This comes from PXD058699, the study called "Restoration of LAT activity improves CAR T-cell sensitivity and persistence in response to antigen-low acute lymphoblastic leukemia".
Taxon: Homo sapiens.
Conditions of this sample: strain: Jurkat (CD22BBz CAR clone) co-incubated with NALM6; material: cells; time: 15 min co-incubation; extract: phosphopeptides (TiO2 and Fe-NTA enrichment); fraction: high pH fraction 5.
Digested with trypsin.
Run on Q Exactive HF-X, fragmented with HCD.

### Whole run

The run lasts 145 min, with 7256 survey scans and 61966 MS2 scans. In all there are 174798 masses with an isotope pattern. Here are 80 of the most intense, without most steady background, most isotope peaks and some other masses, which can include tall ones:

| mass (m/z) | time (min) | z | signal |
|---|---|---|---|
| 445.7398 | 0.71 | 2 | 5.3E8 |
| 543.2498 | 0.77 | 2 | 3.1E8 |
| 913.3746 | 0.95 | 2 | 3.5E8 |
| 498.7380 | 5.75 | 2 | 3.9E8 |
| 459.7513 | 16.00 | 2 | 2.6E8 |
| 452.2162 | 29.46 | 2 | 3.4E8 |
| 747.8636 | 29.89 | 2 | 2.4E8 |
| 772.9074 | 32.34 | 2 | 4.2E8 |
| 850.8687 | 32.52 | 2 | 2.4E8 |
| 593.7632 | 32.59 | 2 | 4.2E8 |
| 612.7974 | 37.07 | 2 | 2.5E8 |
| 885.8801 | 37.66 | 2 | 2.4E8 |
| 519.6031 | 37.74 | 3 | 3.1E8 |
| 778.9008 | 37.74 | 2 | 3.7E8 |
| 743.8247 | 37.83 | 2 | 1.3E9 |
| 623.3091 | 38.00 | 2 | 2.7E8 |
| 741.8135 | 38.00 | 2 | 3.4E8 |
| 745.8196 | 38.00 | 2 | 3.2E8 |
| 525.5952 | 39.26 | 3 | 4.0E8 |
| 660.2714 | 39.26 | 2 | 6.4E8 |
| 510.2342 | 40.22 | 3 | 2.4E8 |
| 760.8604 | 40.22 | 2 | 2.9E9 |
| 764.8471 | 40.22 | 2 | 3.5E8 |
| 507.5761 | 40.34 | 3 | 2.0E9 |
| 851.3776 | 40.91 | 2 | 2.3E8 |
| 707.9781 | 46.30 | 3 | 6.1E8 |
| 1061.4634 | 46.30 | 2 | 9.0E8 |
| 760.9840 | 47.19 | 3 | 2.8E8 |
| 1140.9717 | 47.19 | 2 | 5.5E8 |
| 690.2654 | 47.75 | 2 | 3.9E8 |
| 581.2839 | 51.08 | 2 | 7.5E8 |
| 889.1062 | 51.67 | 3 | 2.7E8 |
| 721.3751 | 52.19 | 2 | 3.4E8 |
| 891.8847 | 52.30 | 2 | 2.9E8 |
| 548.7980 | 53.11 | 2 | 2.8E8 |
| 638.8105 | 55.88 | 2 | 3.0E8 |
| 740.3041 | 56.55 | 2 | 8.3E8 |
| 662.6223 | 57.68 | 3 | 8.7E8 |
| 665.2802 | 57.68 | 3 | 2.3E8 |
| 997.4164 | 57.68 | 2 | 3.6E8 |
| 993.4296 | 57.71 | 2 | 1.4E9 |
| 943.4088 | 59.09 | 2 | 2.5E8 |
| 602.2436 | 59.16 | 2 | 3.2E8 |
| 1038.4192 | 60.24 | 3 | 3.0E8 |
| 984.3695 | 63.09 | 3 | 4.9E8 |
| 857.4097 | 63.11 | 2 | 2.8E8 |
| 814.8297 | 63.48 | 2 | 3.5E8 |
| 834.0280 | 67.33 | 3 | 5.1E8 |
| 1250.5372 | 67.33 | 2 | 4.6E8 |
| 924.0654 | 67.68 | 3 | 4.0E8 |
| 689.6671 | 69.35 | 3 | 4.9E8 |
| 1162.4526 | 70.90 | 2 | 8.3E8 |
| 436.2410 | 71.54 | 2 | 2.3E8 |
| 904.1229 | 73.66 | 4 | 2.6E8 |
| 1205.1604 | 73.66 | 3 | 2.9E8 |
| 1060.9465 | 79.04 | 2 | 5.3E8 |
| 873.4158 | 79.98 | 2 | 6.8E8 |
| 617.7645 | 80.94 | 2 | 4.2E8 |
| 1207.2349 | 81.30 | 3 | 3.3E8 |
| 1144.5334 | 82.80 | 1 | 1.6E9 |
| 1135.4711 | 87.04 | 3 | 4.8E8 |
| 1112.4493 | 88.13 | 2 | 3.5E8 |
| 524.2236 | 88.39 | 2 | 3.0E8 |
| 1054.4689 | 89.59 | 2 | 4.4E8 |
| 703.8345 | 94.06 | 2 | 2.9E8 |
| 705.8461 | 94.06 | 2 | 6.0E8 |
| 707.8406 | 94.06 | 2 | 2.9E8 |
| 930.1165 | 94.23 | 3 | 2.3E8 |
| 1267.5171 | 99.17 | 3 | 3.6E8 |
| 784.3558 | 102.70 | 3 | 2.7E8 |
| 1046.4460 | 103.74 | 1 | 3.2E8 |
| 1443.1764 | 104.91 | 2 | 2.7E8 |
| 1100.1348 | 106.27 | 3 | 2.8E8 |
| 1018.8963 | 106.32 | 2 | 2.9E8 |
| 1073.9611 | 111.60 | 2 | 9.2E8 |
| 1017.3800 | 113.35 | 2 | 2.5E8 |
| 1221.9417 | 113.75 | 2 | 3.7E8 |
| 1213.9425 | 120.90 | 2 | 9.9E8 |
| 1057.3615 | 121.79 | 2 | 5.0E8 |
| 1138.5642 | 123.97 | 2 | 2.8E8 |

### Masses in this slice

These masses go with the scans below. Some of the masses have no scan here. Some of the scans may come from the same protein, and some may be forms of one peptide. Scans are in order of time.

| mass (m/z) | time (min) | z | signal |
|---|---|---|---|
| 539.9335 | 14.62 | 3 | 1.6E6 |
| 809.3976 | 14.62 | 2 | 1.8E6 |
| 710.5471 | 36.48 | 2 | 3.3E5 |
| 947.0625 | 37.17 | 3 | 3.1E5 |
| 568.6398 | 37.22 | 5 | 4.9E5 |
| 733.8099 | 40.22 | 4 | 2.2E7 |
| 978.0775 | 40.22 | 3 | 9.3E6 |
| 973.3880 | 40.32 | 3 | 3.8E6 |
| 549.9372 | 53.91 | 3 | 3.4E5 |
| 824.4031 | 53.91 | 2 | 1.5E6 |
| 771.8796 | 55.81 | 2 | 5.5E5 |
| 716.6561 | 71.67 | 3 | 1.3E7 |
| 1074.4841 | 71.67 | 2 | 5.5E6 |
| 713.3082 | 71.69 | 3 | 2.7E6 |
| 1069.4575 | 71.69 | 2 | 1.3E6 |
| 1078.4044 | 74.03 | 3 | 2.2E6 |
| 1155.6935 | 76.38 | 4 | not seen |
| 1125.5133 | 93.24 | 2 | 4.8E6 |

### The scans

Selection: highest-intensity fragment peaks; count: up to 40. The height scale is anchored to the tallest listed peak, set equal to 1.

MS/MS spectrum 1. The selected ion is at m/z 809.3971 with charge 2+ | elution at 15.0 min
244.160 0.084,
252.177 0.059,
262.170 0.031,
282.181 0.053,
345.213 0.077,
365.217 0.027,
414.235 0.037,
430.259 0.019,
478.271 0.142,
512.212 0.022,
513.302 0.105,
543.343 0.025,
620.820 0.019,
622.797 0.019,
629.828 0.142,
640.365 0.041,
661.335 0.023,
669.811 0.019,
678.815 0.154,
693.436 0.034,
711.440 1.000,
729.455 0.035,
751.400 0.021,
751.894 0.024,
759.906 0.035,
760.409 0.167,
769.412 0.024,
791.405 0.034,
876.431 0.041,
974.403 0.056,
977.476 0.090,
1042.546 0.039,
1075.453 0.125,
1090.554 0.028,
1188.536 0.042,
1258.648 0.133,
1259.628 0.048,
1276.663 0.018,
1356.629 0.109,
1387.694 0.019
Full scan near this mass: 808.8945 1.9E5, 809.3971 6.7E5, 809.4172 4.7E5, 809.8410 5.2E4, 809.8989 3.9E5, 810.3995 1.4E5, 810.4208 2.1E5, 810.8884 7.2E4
Peak labels: 252.18 -> y2+, 478.27 -> y4+, 974.40 -> y8+, 1075.45 -> y9+, 1188.54 -> y10+, 1356.63 -> y12+, 678.82 -> y12++, 262.17 -> b2+, 430.26 -> b4+, 543.34 -> b5+, 661.34 -> y6-H3PO4+, 876.43 -> y8-H3PO4+, 977.48 -> y9-H3PO4+, 1090.55 -> y10-H3PO4+, 1258.65 -> y12-H3PO4+, 629.83 -> y12-H3PO4++, 669.81 -> y12-H2O++, 1387.69 -> y13-H3PO4+, 244.16 -> b2-H2O+, 1042.55 -> b10-H3PO4+, 760.41 -> prec-H3PO4++, 282.18 -> internal PAI
Ranking:
#1 K(+4)EPAITSQNS(ph)PEAR(+6) - 0.98

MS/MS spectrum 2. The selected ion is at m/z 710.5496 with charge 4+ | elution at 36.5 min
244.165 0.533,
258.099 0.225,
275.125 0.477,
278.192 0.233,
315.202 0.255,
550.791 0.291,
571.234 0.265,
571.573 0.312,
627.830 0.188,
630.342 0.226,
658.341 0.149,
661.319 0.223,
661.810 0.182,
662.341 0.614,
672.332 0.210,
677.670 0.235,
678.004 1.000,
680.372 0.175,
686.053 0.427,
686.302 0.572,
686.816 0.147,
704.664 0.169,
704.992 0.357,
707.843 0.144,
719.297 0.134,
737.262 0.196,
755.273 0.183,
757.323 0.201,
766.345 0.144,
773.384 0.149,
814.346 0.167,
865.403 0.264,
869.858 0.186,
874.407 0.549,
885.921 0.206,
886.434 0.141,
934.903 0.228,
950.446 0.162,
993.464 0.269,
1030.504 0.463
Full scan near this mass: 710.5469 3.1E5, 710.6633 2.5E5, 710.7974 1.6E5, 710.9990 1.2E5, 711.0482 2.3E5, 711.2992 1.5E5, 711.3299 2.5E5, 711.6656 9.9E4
Peak labels: 244.17 -> y2+, 315.20 -> y3+, 658.34 -> y6+, 874.41 -> y8+, 1030.50 -> y10+, 275.13 -> b2+, 755.27 -> b6+, 865.40 -> y16-H3PO4++, 737.26 -> b6-H2O+, 686.05 -> prec-H3PO4++++, 686.30 -> prec-H3PO4++++ M+1
Ranking:
#1 HHYDSDEKSET(ph)REN(deam)GVTDDLDAPK - 0.75
#2 HHYDSDEKS(ph)ETRENGVTDDLDAPK picked at isotope +1 - 0.10

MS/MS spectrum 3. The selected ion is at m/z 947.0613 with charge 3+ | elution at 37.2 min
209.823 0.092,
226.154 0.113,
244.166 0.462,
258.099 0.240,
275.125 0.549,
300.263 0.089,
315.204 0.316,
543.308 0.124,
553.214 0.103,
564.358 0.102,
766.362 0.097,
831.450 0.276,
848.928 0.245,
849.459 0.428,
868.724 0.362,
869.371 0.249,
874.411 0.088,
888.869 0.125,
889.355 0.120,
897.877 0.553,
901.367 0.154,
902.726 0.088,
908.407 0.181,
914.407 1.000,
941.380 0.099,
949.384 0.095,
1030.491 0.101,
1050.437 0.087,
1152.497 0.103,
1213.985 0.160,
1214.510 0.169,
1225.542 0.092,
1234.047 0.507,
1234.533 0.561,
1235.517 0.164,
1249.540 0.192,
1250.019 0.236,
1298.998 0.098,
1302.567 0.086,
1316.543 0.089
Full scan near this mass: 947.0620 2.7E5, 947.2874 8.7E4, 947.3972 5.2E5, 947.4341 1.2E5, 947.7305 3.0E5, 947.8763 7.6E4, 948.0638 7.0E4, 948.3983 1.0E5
Peak labels: 244.17 -> y2+, 315.20 -> y3+, 543.31 -> y5+, 874.41 -> y8+, 1030.49 -> y10+, 766.36 -> y14++, 901.37 -> y23+++, 275.13 -> b2+, 553.21 -> b4+, 226.15 -> y2-H2O+, 1152.50 -> y21-H3PO4++, 1234.05 -> y22-H3PO4++, 1302.57 -> y23-H3PO4++, 1213.99 -> b21-H3PO4++, 1249.54 -> b22-H3PO4++, 914.41 -> prec-H3PO4+++, 941.38 -> prec-NH3+++
Ranking:
#1 HHYDS(ph)DEKSETREN(deam)GVTDDLDAPK - 0.90

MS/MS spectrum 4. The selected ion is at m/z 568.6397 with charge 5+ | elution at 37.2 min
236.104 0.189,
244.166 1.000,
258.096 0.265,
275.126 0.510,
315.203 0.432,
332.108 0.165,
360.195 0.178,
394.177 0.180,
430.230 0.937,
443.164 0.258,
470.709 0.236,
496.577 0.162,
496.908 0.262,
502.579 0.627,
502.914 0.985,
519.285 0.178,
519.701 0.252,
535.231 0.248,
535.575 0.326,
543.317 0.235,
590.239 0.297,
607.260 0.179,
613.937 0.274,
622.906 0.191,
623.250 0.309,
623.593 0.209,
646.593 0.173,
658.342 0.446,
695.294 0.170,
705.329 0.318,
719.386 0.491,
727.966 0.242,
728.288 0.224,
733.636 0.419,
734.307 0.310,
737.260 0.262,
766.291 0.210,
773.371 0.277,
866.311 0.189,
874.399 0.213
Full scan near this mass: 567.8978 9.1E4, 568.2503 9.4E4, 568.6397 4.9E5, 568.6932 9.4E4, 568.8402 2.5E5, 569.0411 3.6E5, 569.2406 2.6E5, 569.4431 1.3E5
The same neutral mass as scan 3, at another charge and at about the same time. A modification may sit on another residue here, which would move the fragments between the two sites. The peaks in common include that scan's b2+, y2+, y3+ and y5+.
Peak labels: 244.17 -> y2+, 315.20 -> y3+, 430.23 -> y4+, 543.32 -> y5+, 658.34 -> y6+, 773.37 -> y7+, 275.13 -> b2+, 622.91 -> b15+++, 766.29 -> b19+++, 332.11 -> internal SDE
Ranking:
#1 HHY(ph)DSDEKSETREN(deam)GVTDDLDAPK - 0.75
#2 HHYDS(ph)DEKSETRENGVTDDLDAPK picked at isotope +1 - 0.05

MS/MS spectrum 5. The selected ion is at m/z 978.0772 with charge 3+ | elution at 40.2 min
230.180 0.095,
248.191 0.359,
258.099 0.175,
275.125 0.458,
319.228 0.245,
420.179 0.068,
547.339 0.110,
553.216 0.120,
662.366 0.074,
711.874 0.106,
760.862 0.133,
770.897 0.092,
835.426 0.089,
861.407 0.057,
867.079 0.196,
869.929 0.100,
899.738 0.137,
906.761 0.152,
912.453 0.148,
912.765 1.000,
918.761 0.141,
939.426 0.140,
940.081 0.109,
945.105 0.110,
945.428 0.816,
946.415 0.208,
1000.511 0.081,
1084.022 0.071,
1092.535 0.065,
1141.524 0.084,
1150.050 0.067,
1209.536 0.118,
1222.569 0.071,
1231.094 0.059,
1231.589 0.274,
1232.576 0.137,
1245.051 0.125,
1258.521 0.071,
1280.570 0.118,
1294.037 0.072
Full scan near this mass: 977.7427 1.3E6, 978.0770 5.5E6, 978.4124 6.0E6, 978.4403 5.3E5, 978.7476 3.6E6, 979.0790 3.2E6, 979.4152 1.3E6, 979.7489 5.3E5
Peak labels: 248.19 -> y2+, 319.23 -> y3+, 547.34 -> y5+, 662.37 -> y6+, 770.90 -> y14++, 835.43 -> y15++, 275.13 -> b2+, 553.22 -> b4+, 230.18 -> y2-H2O+, 861.41 -> y8-NH3+, 869.93 -> y16-H3PO4++, 1000.51 -> y18-H3PO4++, 1141.52 -> y20-H3PO4++, 1280.57 -> y22-H3PO4++, 420.18 -> b3-H2O+, 1258.52 -> b21-H3PO4++, 1294.04 -> b22-H3PO4++, 945.43 -> prec-H3PO4+++
Ranking:
#1 HHYDS(ph)DEK(+4)S(ph)ETR(+6)ENGVTDDLDAPK(+4) - 0.70
#2 HHYDS(ph)DEK(+4)SETR(+6)ENGVT(ph)DDLDAPK(+4) - 0.10
#3 HHYDS(ph)DEK(+4)SET(ph)R(+6)ENGVTDDLDAPK(+4) - 0.05
These differ only in where the modification sits.

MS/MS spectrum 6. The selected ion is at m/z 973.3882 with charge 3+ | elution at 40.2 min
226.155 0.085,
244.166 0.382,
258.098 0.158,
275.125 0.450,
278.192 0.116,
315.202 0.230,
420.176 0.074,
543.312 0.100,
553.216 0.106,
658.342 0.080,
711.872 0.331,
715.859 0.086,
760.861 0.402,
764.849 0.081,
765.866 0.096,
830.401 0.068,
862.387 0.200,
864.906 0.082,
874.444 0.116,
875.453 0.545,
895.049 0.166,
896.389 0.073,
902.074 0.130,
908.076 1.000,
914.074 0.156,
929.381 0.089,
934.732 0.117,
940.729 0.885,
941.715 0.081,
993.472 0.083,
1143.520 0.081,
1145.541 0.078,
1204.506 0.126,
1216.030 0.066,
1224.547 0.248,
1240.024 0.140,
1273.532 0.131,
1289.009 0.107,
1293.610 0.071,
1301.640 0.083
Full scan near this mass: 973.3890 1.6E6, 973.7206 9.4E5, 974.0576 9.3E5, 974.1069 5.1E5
Compared with scan 3, the neutral mass is about 78.98 Da heavier. Recurring here: scan 3's b2+, b4+, y2+, y3+ and y5+.
Peak labels: 244.17 -> y2+, 315.20 -> y3+, 543.31 -> y5+, 658.34 -> y6+, 765.87 -> y14++, 830.40 -> y15++, 275.13 -> b2+, 553.22 -> b4+, 226.16 -> y2-H2O+, 864.91 -> y16-H3PO4++, 993.47 -> y18-H3PO4++, 1273.53 -> y22-H3PO4++, 420.18 -> b3-H2O+, 1289.01 -> b22-H3PO4++, 940.73 -> prec-H3PO4+++
Ranking:
#1 HHYDS(ph)DEKS(ph)ETRENGVTDDLDAPK - 0.55
#2 HHYDS(ph)DEKSETRENGVT(ph)DDLDAPK - 0.20
#3 HHYDS(ph)DEKSET(ph)RENGVTDDLDAPK - 0.10
These differ only in where the modification sits.

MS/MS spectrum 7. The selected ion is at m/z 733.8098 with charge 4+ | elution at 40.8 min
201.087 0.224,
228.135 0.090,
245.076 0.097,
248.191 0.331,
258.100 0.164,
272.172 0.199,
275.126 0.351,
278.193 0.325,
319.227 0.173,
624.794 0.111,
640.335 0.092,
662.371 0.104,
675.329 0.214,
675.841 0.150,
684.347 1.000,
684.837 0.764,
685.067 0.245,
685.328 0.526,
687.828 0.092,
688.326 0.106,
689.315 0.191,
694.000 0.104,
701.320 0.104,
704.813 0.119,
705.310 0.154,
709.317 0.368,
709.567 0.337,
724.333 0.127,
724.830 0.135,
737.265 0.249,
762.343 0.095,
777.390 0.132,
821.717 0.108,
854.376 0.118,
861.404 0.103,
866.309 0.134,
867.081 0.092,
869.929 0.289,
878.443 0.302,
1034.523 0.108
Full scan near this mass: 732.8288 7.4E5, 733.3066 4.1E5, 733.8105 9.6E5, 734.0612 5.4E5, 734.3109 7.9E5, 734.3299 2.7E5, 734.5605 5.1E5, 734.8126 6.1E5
Peak labels: 248.19 -> y2+, 319.23 -> y3+, 662.37 -> y6+, 777.39 -> y7+, 878.44 -> y8+, 1034.52 -> y10+, 275.13 -> b2+, 861.40 -> y8-NH3+, 869.93 -> y16-H3PO4++, 737.27 -> b6-H3PO4+, 866.31 -> b7-H3PO4+, 709.32 -> prec-H3PO4++++, 709.57 -> prec-H3PO4++++ M+1
Ranking:
#1 HHYDS(ph)DEK(+4)S(ph)ETR(+6)ENGVTDDLDAPK(+4) - 0.60
#2 HHYDS(ph)DEK(+4)SET(ph)R(+6)ENGVTDDLDAPK(+4) - 0.30
These differ only in where the modification sits.

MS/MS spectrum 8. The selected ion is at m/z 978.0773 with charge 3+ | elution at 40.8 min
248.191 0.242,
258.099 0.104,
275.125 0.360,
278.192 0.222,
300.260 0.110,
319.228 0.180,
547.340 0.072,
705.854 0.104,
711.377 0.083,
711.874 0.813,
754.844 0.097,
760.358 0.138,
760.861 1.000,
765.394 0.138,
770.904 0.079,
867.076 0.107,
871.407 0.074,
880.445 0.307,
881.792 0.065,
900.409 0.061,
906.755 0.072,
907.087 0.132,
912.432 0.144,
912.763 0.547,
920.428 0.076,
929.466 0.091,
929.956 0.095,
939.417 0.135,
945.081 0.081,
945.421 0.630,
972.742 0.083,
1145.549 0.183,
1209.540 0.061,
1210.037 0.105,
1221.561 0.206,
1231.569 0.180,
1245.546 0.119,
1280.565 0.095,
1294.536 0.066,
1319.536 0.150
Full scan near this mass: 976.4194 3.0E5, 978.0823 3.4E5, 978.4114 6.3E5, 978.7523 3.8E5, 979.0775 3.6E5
Peak labels: 248.19 -> y2+, 319.23 -> y3+, 547.34 -> y5+, 770.90 -> y14++, 275.13 -> b2+, 1280.57 -> y22-H3PO4++, 945.42 -> prec-H3PO4+++
Ranking:
#1 HHYDS(ph)DEK(+4)S(ph)ETR(+6)ENGVTDDLDAPK(+4) - 0.20
#2 HHYDS(ph)DEK(+4)SETR(+6)ENGVT(ph)DDLDAPK(+4) - 0.15
#3 HHYDSDEK(+4)S(ph)ETR(+6)ENGVT(ph)DDLDAPK(+4) - 0.05
#4 HHYDS(ph)DEK(+4)SET(ph)R(+6)ENGVTDDLDAPK(+4) - 0.05
These differ only in where the modification sits.

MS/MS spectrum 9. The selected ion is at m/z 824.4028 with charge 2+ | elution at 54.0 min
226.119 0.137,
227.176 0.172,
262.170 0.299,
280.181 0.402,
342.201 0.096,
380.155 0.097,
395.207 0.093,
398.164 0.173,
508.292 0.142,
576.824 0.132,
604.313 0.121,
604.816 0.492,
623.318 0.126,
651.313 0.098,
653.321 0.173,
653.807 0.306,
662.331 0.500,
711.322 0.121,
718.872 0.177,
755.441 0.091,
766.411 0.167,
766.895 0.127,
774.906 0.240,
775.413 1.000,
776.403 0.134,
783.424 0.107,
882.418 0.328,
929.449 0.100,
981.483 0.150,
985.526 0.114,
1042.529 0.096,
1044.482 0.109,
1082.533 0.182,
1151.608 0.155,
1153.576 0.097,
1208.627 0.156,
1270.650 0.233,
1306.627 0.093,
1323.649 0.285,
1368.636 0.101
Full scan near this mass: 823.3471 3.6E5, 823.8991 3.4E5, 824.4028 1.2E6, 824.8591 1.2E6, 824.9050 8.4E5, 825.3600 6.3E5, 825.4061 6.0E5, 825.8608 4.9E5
Peak labels: 280.18 -> y2+, 395.21 -> y3+, 508.29 -> y4+, 623.32 -> y5+, 755.44 -> y6+, 985.53 -> y8+, 653.81 -> y11++, 711.32 -> y12++, 227.18 -> b2+, 342.20 -> b3+, 1368.64 -> b12+, 262.17 -> y2-H2O+, 1151.61 -> y10-H3PO4+, 1208.63 -> y11-H3PO4+, 604.82 -> y11-H3PO4++, 1323.65 -> y12-H3PO4+, 662.33 -> y12-H3PO4++, 718.87 -> y13-H3PO4++, 1042.53 -> b10-H3PO4+, 1270.65 -> b12-H3PO4+, 775.41 -> prec-H3PO4++
Ranking:
#1 LLDGPS(ph)TEK(+4)DLDEK(+4) - 0.95

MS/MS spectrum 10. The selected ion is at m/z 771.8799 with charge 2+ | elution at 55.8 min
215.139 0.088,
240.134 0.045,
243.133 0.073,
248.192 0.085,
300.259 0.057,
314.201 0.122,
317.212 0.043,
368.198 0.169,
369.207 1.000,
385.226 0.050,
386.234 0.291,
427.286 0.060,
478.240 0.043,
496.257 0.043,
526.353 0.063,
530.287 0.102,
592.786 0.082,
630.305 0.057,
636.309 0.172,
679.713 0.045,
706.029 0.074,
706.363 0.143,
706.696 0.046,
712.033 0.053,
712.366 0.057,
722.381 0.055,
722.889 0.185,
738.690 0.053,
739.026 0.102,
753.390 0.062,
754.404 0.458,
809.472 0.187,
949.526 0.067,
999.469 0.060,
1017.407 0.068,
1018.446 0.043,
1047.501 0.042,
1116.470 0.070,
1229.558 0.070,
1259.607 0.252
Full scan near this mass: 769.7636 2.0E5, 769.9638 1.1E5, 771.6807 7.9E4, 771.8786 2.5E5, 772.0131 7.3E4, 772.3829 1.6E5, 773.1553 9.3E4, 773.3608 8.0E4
Peak labels: 314.20 -> y2+, 427.29 -> y3+, 526.35 -> y4+, 809.47 -> y7+, 1047.50 -> y9+, 592.79 -> y10++, 496.26 -> b5+, 1017.41 -> b10+, 1116.47 -> b11+, 1229.56 -> b12+, 949.53 -> y9-H3PO4+, 240.13 -> b3-H2O+, 478.24 -> b5-H2O+, 636.31 -> b7-H3PO4+, 722.89 -> prec-H3PO4++
Ranking:
#1 GSITHGT(ph)PADVLYK(+4) - 0.90

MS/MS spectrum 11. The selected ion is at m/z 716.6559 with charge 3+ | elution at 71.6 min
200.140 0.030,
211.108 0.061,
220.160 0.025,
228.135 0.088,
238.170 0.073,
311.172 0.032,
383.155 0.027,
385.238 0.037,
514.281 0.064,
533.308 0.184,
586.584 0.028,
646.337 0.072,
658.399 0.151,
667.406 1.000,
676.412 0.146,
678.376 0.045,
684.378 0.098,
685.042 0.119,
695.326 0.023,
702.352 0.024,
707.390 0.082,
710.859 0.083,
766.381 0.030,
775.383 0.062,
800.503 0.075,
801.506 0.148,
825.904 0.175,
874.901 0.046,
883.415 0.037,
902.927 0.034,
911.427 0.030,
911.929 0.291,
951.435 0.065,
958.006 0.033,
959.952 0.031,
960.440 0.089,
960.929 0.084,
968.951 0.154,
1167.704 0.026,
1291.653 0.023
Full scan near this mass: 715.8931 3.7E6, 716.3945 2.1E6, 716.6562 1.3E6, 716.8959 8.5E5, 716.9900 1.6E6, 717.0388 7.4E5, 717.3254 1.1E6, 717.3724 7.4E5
Peak labels: 238.17 -> y2+, 385.24 -> y3+, 514.28 -> y4+, 695.33 -> y11++, 874.90 -> y14++, 228.14 -> b2+, 220.16 -> y2-H2O+, 646.34 -> y11-H3PO4++, 710.86 -> y12-H3PO4++, 775.38 -> y13-H3PO4++, 825.90 -> y14-H3PO4++, 883.42 -> y15-H3PO4++, 911.93 -> y16-H3PO4++, 968.95 -> y17-H3PO4++, 211.11 -> b2-NH3+, 383.16 -> b4-NH3+, 200.14 -> a2+
Ranking:
#1 LNGDTEEGFNR(+6)LS(ph)DEFSK(+4) - 0.99

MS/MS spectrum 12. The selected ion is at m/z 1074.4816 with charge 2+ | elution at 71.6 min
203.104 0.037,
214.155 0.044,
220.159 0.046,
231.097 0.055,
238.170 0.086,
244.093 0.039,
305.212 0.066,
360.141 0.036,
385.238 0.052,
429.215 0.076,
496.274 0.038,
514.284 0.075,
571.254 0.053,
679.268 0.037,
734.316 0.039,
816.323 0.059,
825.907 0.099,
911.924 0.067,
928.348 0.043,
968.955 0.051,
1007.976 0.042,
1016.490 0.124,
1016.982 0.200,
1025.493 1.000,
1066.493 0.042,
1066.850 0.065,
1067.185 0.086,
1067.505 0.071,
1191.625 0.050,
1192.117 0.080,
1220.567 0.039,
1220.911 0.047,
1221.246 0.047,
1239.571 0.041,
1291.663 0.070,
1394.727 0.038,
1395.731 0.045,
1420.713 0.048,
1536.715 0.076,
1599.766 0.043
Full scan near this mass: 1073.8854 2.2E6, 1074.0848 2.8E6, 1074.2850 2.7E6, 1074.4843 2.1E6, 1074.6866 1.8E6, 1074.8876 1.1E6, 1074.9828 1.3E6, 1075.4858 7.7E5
The same neutral mass as scan 11, at another charge and at about the same time. Shared peaks include scan 11's y2+, y3+ and y4+.
Peak labels: 238.17 -> y2+, 385.24 -> y3+, 514.28 -> y4+, 1239.57 -> b11+, 220.16 -> y2-H2O+, 496.27 -> y4-H2O+, 1291.66 -> y11-H3PO4+, 1420.71 -> y12-H3PO4+, 825.91 -> y14-H3PO4++, 911.92 -> y16-H3PO4++, 968.96 -> y17-H3PO4++, 1536.72 -> b14-H3PO4+, 1025.49 -> prec-H3PO4++, 203.10 -> internal TE-CO, 231.10 -> internal TE, 360.14 -> internal TEE
Ranking:
#1 LNGDTEEGFNR(+6)LS(ph)DEFSK(+4) - 0.99

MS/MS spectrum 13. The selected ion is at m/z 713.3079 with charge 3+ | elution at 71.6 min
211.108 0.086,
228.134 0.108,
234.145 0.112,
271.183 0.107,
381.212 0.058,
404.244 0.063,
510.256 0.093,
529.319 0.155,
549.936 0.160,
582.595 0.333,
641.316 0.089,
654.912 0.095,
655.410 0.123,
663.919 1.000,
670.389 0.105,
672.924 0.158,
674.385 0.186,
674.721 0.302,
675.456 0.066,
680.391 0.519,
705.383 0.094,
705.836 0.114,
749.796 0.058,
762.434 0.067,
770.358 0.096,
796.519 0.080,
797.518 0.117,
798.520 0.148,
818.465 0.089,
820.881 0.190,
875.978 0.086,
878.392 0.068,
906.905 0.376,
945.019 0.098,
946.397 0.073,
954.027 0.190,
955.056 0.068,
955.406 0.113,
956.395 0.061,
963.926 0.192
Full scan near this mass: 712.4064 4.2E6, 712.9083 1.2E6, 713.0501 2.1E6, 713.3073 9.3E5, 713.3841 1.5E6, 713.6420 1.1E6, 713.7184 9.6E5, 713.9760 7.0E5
Peak labels: 234.15 -> y2+, 381.21 -> y3+, 510.26 -> y4+, 228.13 -> b2+, 641.32 -> y11-H3PO4++, 705.84 -> y12-H3PO4++, 770.36 -> y13-H3PO4++, 820.88 -> y14-H3PO4++, 878.39 -> y15-H3PO4++, 906.91 -> y16-H3PO4++, 963.93 -> y17-H3PO4++, 211.11 -> b2-NH3+, 946.40 -> b9-NH3+
Ranking:
#1 LNGDTEEGFNRLS(ph)DEFSK - 0.99

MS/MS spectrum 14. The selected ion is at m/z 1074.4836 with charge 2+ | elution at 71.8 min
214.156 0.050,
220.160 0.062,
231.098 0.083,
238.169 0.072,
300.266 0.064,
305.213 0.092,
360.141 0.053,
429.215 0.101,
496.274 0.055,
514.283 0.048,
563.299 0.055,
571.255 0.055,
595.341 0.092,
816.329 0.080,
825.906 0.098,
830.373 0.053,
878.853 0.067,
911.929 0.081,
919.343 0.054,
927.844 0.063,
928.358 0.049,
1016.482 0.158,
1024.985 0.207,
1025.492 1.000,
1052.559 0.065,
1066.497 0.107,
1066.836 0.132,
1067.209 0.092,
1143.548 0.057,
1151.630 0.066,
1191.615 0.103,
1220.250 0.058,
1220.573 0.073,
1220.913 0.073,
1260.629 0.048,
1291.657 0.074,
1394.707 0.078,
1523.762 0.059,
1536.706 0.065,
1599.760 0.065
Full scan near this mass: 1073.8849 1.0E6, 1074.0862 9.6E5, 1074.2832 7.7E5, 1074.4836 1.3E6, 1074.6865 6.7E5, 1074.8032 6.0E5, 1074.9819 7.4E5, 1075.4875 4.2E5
Peak labels: 238.17 -> y2+, 514.28 -> y4+, 816.33 -> b8+, 220.16 -> y2-H2O+, 496.27 -> y4-H2O+, 1291.66 -> y11-H3PO4+, 825.91 -> y14-H3PO4++, 911.93 -> y16-H3PO4++, 1536.71 -> b14-H3PO4+, 1025.49 -> prec-H3PO4++, 231.10 -> internal TE, 360.14 -> internal TEE
Ranking:
#1 LNGDTEEGFNR(+6)LS(ph)DEFSK(+4) - 0.90

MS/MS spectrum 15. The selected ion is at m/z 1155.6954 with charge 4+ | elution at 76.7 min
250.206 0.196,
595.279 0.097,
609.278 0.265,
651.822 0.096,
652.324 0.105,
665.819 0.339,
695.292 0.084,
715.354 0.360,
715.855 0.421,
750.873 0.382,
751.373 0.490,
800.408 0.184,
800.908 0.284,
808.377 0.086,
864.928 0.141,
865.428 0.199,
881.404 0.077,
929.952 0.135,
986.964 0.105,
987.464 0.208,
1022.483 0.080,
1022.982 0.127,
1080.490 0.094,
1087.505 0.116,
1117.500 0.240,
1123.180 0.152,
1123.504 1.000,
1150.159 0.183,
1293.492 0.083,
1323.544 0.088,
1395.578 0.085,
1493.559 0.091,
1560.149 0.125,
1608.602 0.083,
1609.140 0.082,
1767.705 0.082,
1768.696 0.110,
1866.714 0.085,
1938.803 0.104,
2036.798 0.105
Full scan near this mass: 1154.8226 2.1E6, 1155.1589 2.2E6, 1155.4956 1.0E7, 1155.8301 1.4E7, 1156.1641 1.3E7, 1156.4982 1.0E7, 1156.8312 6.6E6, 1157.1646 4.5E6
Peak labels: -
Ranking: unknown

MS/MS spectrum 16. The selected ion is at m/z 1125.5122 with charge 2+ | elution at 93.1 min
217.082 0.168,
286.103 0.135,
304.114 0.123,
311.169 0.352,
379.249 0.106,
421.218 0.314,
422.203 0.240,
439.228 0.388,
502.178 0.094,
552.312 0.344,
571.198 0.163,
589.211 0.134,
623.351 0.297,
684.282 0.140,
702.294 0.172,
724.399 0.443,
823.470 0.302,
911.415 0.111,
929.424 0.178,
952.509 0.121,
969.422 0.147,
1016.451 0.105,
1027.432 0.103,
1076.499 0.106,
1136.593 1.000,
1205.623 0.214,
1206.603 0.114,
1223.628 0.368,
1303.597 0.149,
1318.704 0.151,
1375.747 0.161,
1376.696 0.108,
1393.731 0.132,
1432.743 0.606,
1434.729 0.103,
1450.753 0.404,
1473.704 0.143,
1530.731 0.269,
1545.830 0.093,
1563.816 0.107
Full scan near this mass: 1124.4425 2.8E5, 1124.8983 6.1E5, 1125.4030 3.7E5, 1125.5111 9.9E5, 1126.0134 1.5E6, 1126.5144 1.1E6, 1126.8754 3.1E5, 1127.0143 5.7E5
Peak labels: 311.17 -> y2+, 439.23 -> y3+, 552.31 -> y4+, 623.35 -> y5+, 724.40 -> y6+, 823.47 -> y7+, 952.51 -> y8+, 1136.59 -> y10+, 1303.60 -> y11+, 1473.70 -> y13+, 1530.73 -> y14+, 217.08 -> b2+, 304.11 -> b3+, 421.22 -> y3-H2O+, 422.20 -> y3-NH3+, 1205.62 -> y11-H3PO4+, 1318.70 -> y12-H3PO4+, 1432.74 -> y14-H3PO4+, 1545.83 -> y15-H3PO4+, 286.10 -> b3-H2O+, 502.18 -> b5-H2O+, 589.21 -> b6-H2O+, 702.29 -> b7-H2O+, 929.42 -> b10-H2O+, 1016.45 -> b11-H3PO4+
Ranking:
#1 SESTDSLGGLS(ph)PSEVTAIQC(cam)K(+4) - 0.60
#2 SESTDS(ph)LGGLSPSEVTAIQC(cam)K(+4) - 0.30
#3 SEST(ph)DSLGGLSPSEVTAIQC(cam)K(+4) - 0.05
These differ only in where the modification sits.

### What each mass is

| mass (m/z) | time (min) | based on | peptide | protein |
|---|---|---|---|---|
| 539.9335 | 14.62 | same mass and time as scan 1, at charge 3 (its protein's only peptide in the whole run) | K(+4)EPAITSQNS(ph)PEAR(+6) | TCEA1 (rests on one peptide) |
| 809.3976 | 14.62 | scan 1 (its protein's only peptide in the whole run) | K(+4)EPAITSQNS(ph)PEAR(+6) | TCEA1 (rests on one peptide) |
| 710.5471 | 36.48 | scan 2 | HHYDSDEKSET(ph)REN(deam)GVTDDLDAPK (modification uncertain) | DDX50 |
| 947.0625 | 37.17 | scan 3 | HHYDS(ph)DEKSETREN(deam)GVTDDLDAPK | DDX50 |
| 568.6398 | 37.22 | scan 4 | HHY(ph)DSDEKSETREN(deam)GVTDDLDAPK (modification uncertain) | DDX50 |
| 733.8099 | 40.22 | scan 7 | HHYDS(ph)DEK(+4)S(ph)ETR(+6)ENGVTDDLDAPK(+4) (site uncertain) | DDX50 |
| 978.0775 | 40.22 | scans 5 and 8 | HHYDS(ph)DEK(+4)S(ph)ETR(+6)ENGVTDDLDAPK(+4) (site uncertain) | DDX50 |
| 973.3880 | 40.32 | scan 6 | HHYDS(ph)DEKS(ph)ETRENGVTDDLDAPK (site uncertain) | DDX50 |
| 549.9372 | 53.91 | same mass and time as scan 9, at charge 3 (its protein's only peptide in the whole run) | LLDGPS(ph)TEK(+4)DLDEK(+4) | TCEA1 (rests on one peptide) |
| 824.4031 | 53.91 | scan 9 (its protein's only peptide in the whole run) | LLDGPS(ph)TEK(+4)DLDEK(+4) | TCEA1 (rests on one peptide) |
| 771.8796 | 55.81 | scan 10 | GSITHGT(ph)PADVLYK(+4) | NCOR2 |
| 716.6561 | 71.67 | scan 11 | LNGDTEEGFNR(+6)LS(ph)DEFSK(+4) | DDX50 |
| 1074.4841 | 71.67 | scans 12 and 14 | LNGDTEEGFNR(+6)LS(ph)DEFSK(+4) | DDX50 |
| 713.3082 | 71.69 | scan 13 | LNGDTEEGFNRLS(ph)DEFSK | DDX50 |
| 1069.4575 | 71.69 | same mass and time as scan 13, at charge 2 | LNGDTEEGFNRLS(ph)DEFSK | DDX50 |
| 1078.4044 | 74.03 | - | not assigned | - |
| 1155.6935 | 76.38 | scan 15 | not assigned | - |
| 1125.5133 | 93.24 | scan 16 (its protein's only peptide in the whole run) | SESTDSLGGLS(ph)PSEVTAIQC(cam)K(+4) (site uncertain) | MCM3AP (rests on one peptide) |

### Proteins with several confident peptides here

- Scans 1 and 9: 2 peptides of Transcription elongation factor A protein 1 (TCEA1, P23193). These scans cover residues 76-89 and 91-104 of its 301 residues.
- Scans 2, 3, 4, 5, 6, 7, 11, 12, 13 and 14: 2 peptides of ATP-dependent RNA helicase DDX50 (DDX50, Q9BQ39). These scans cover residues 37-60 and 70-87 of its 737 residues. Scan 8 may belong here too.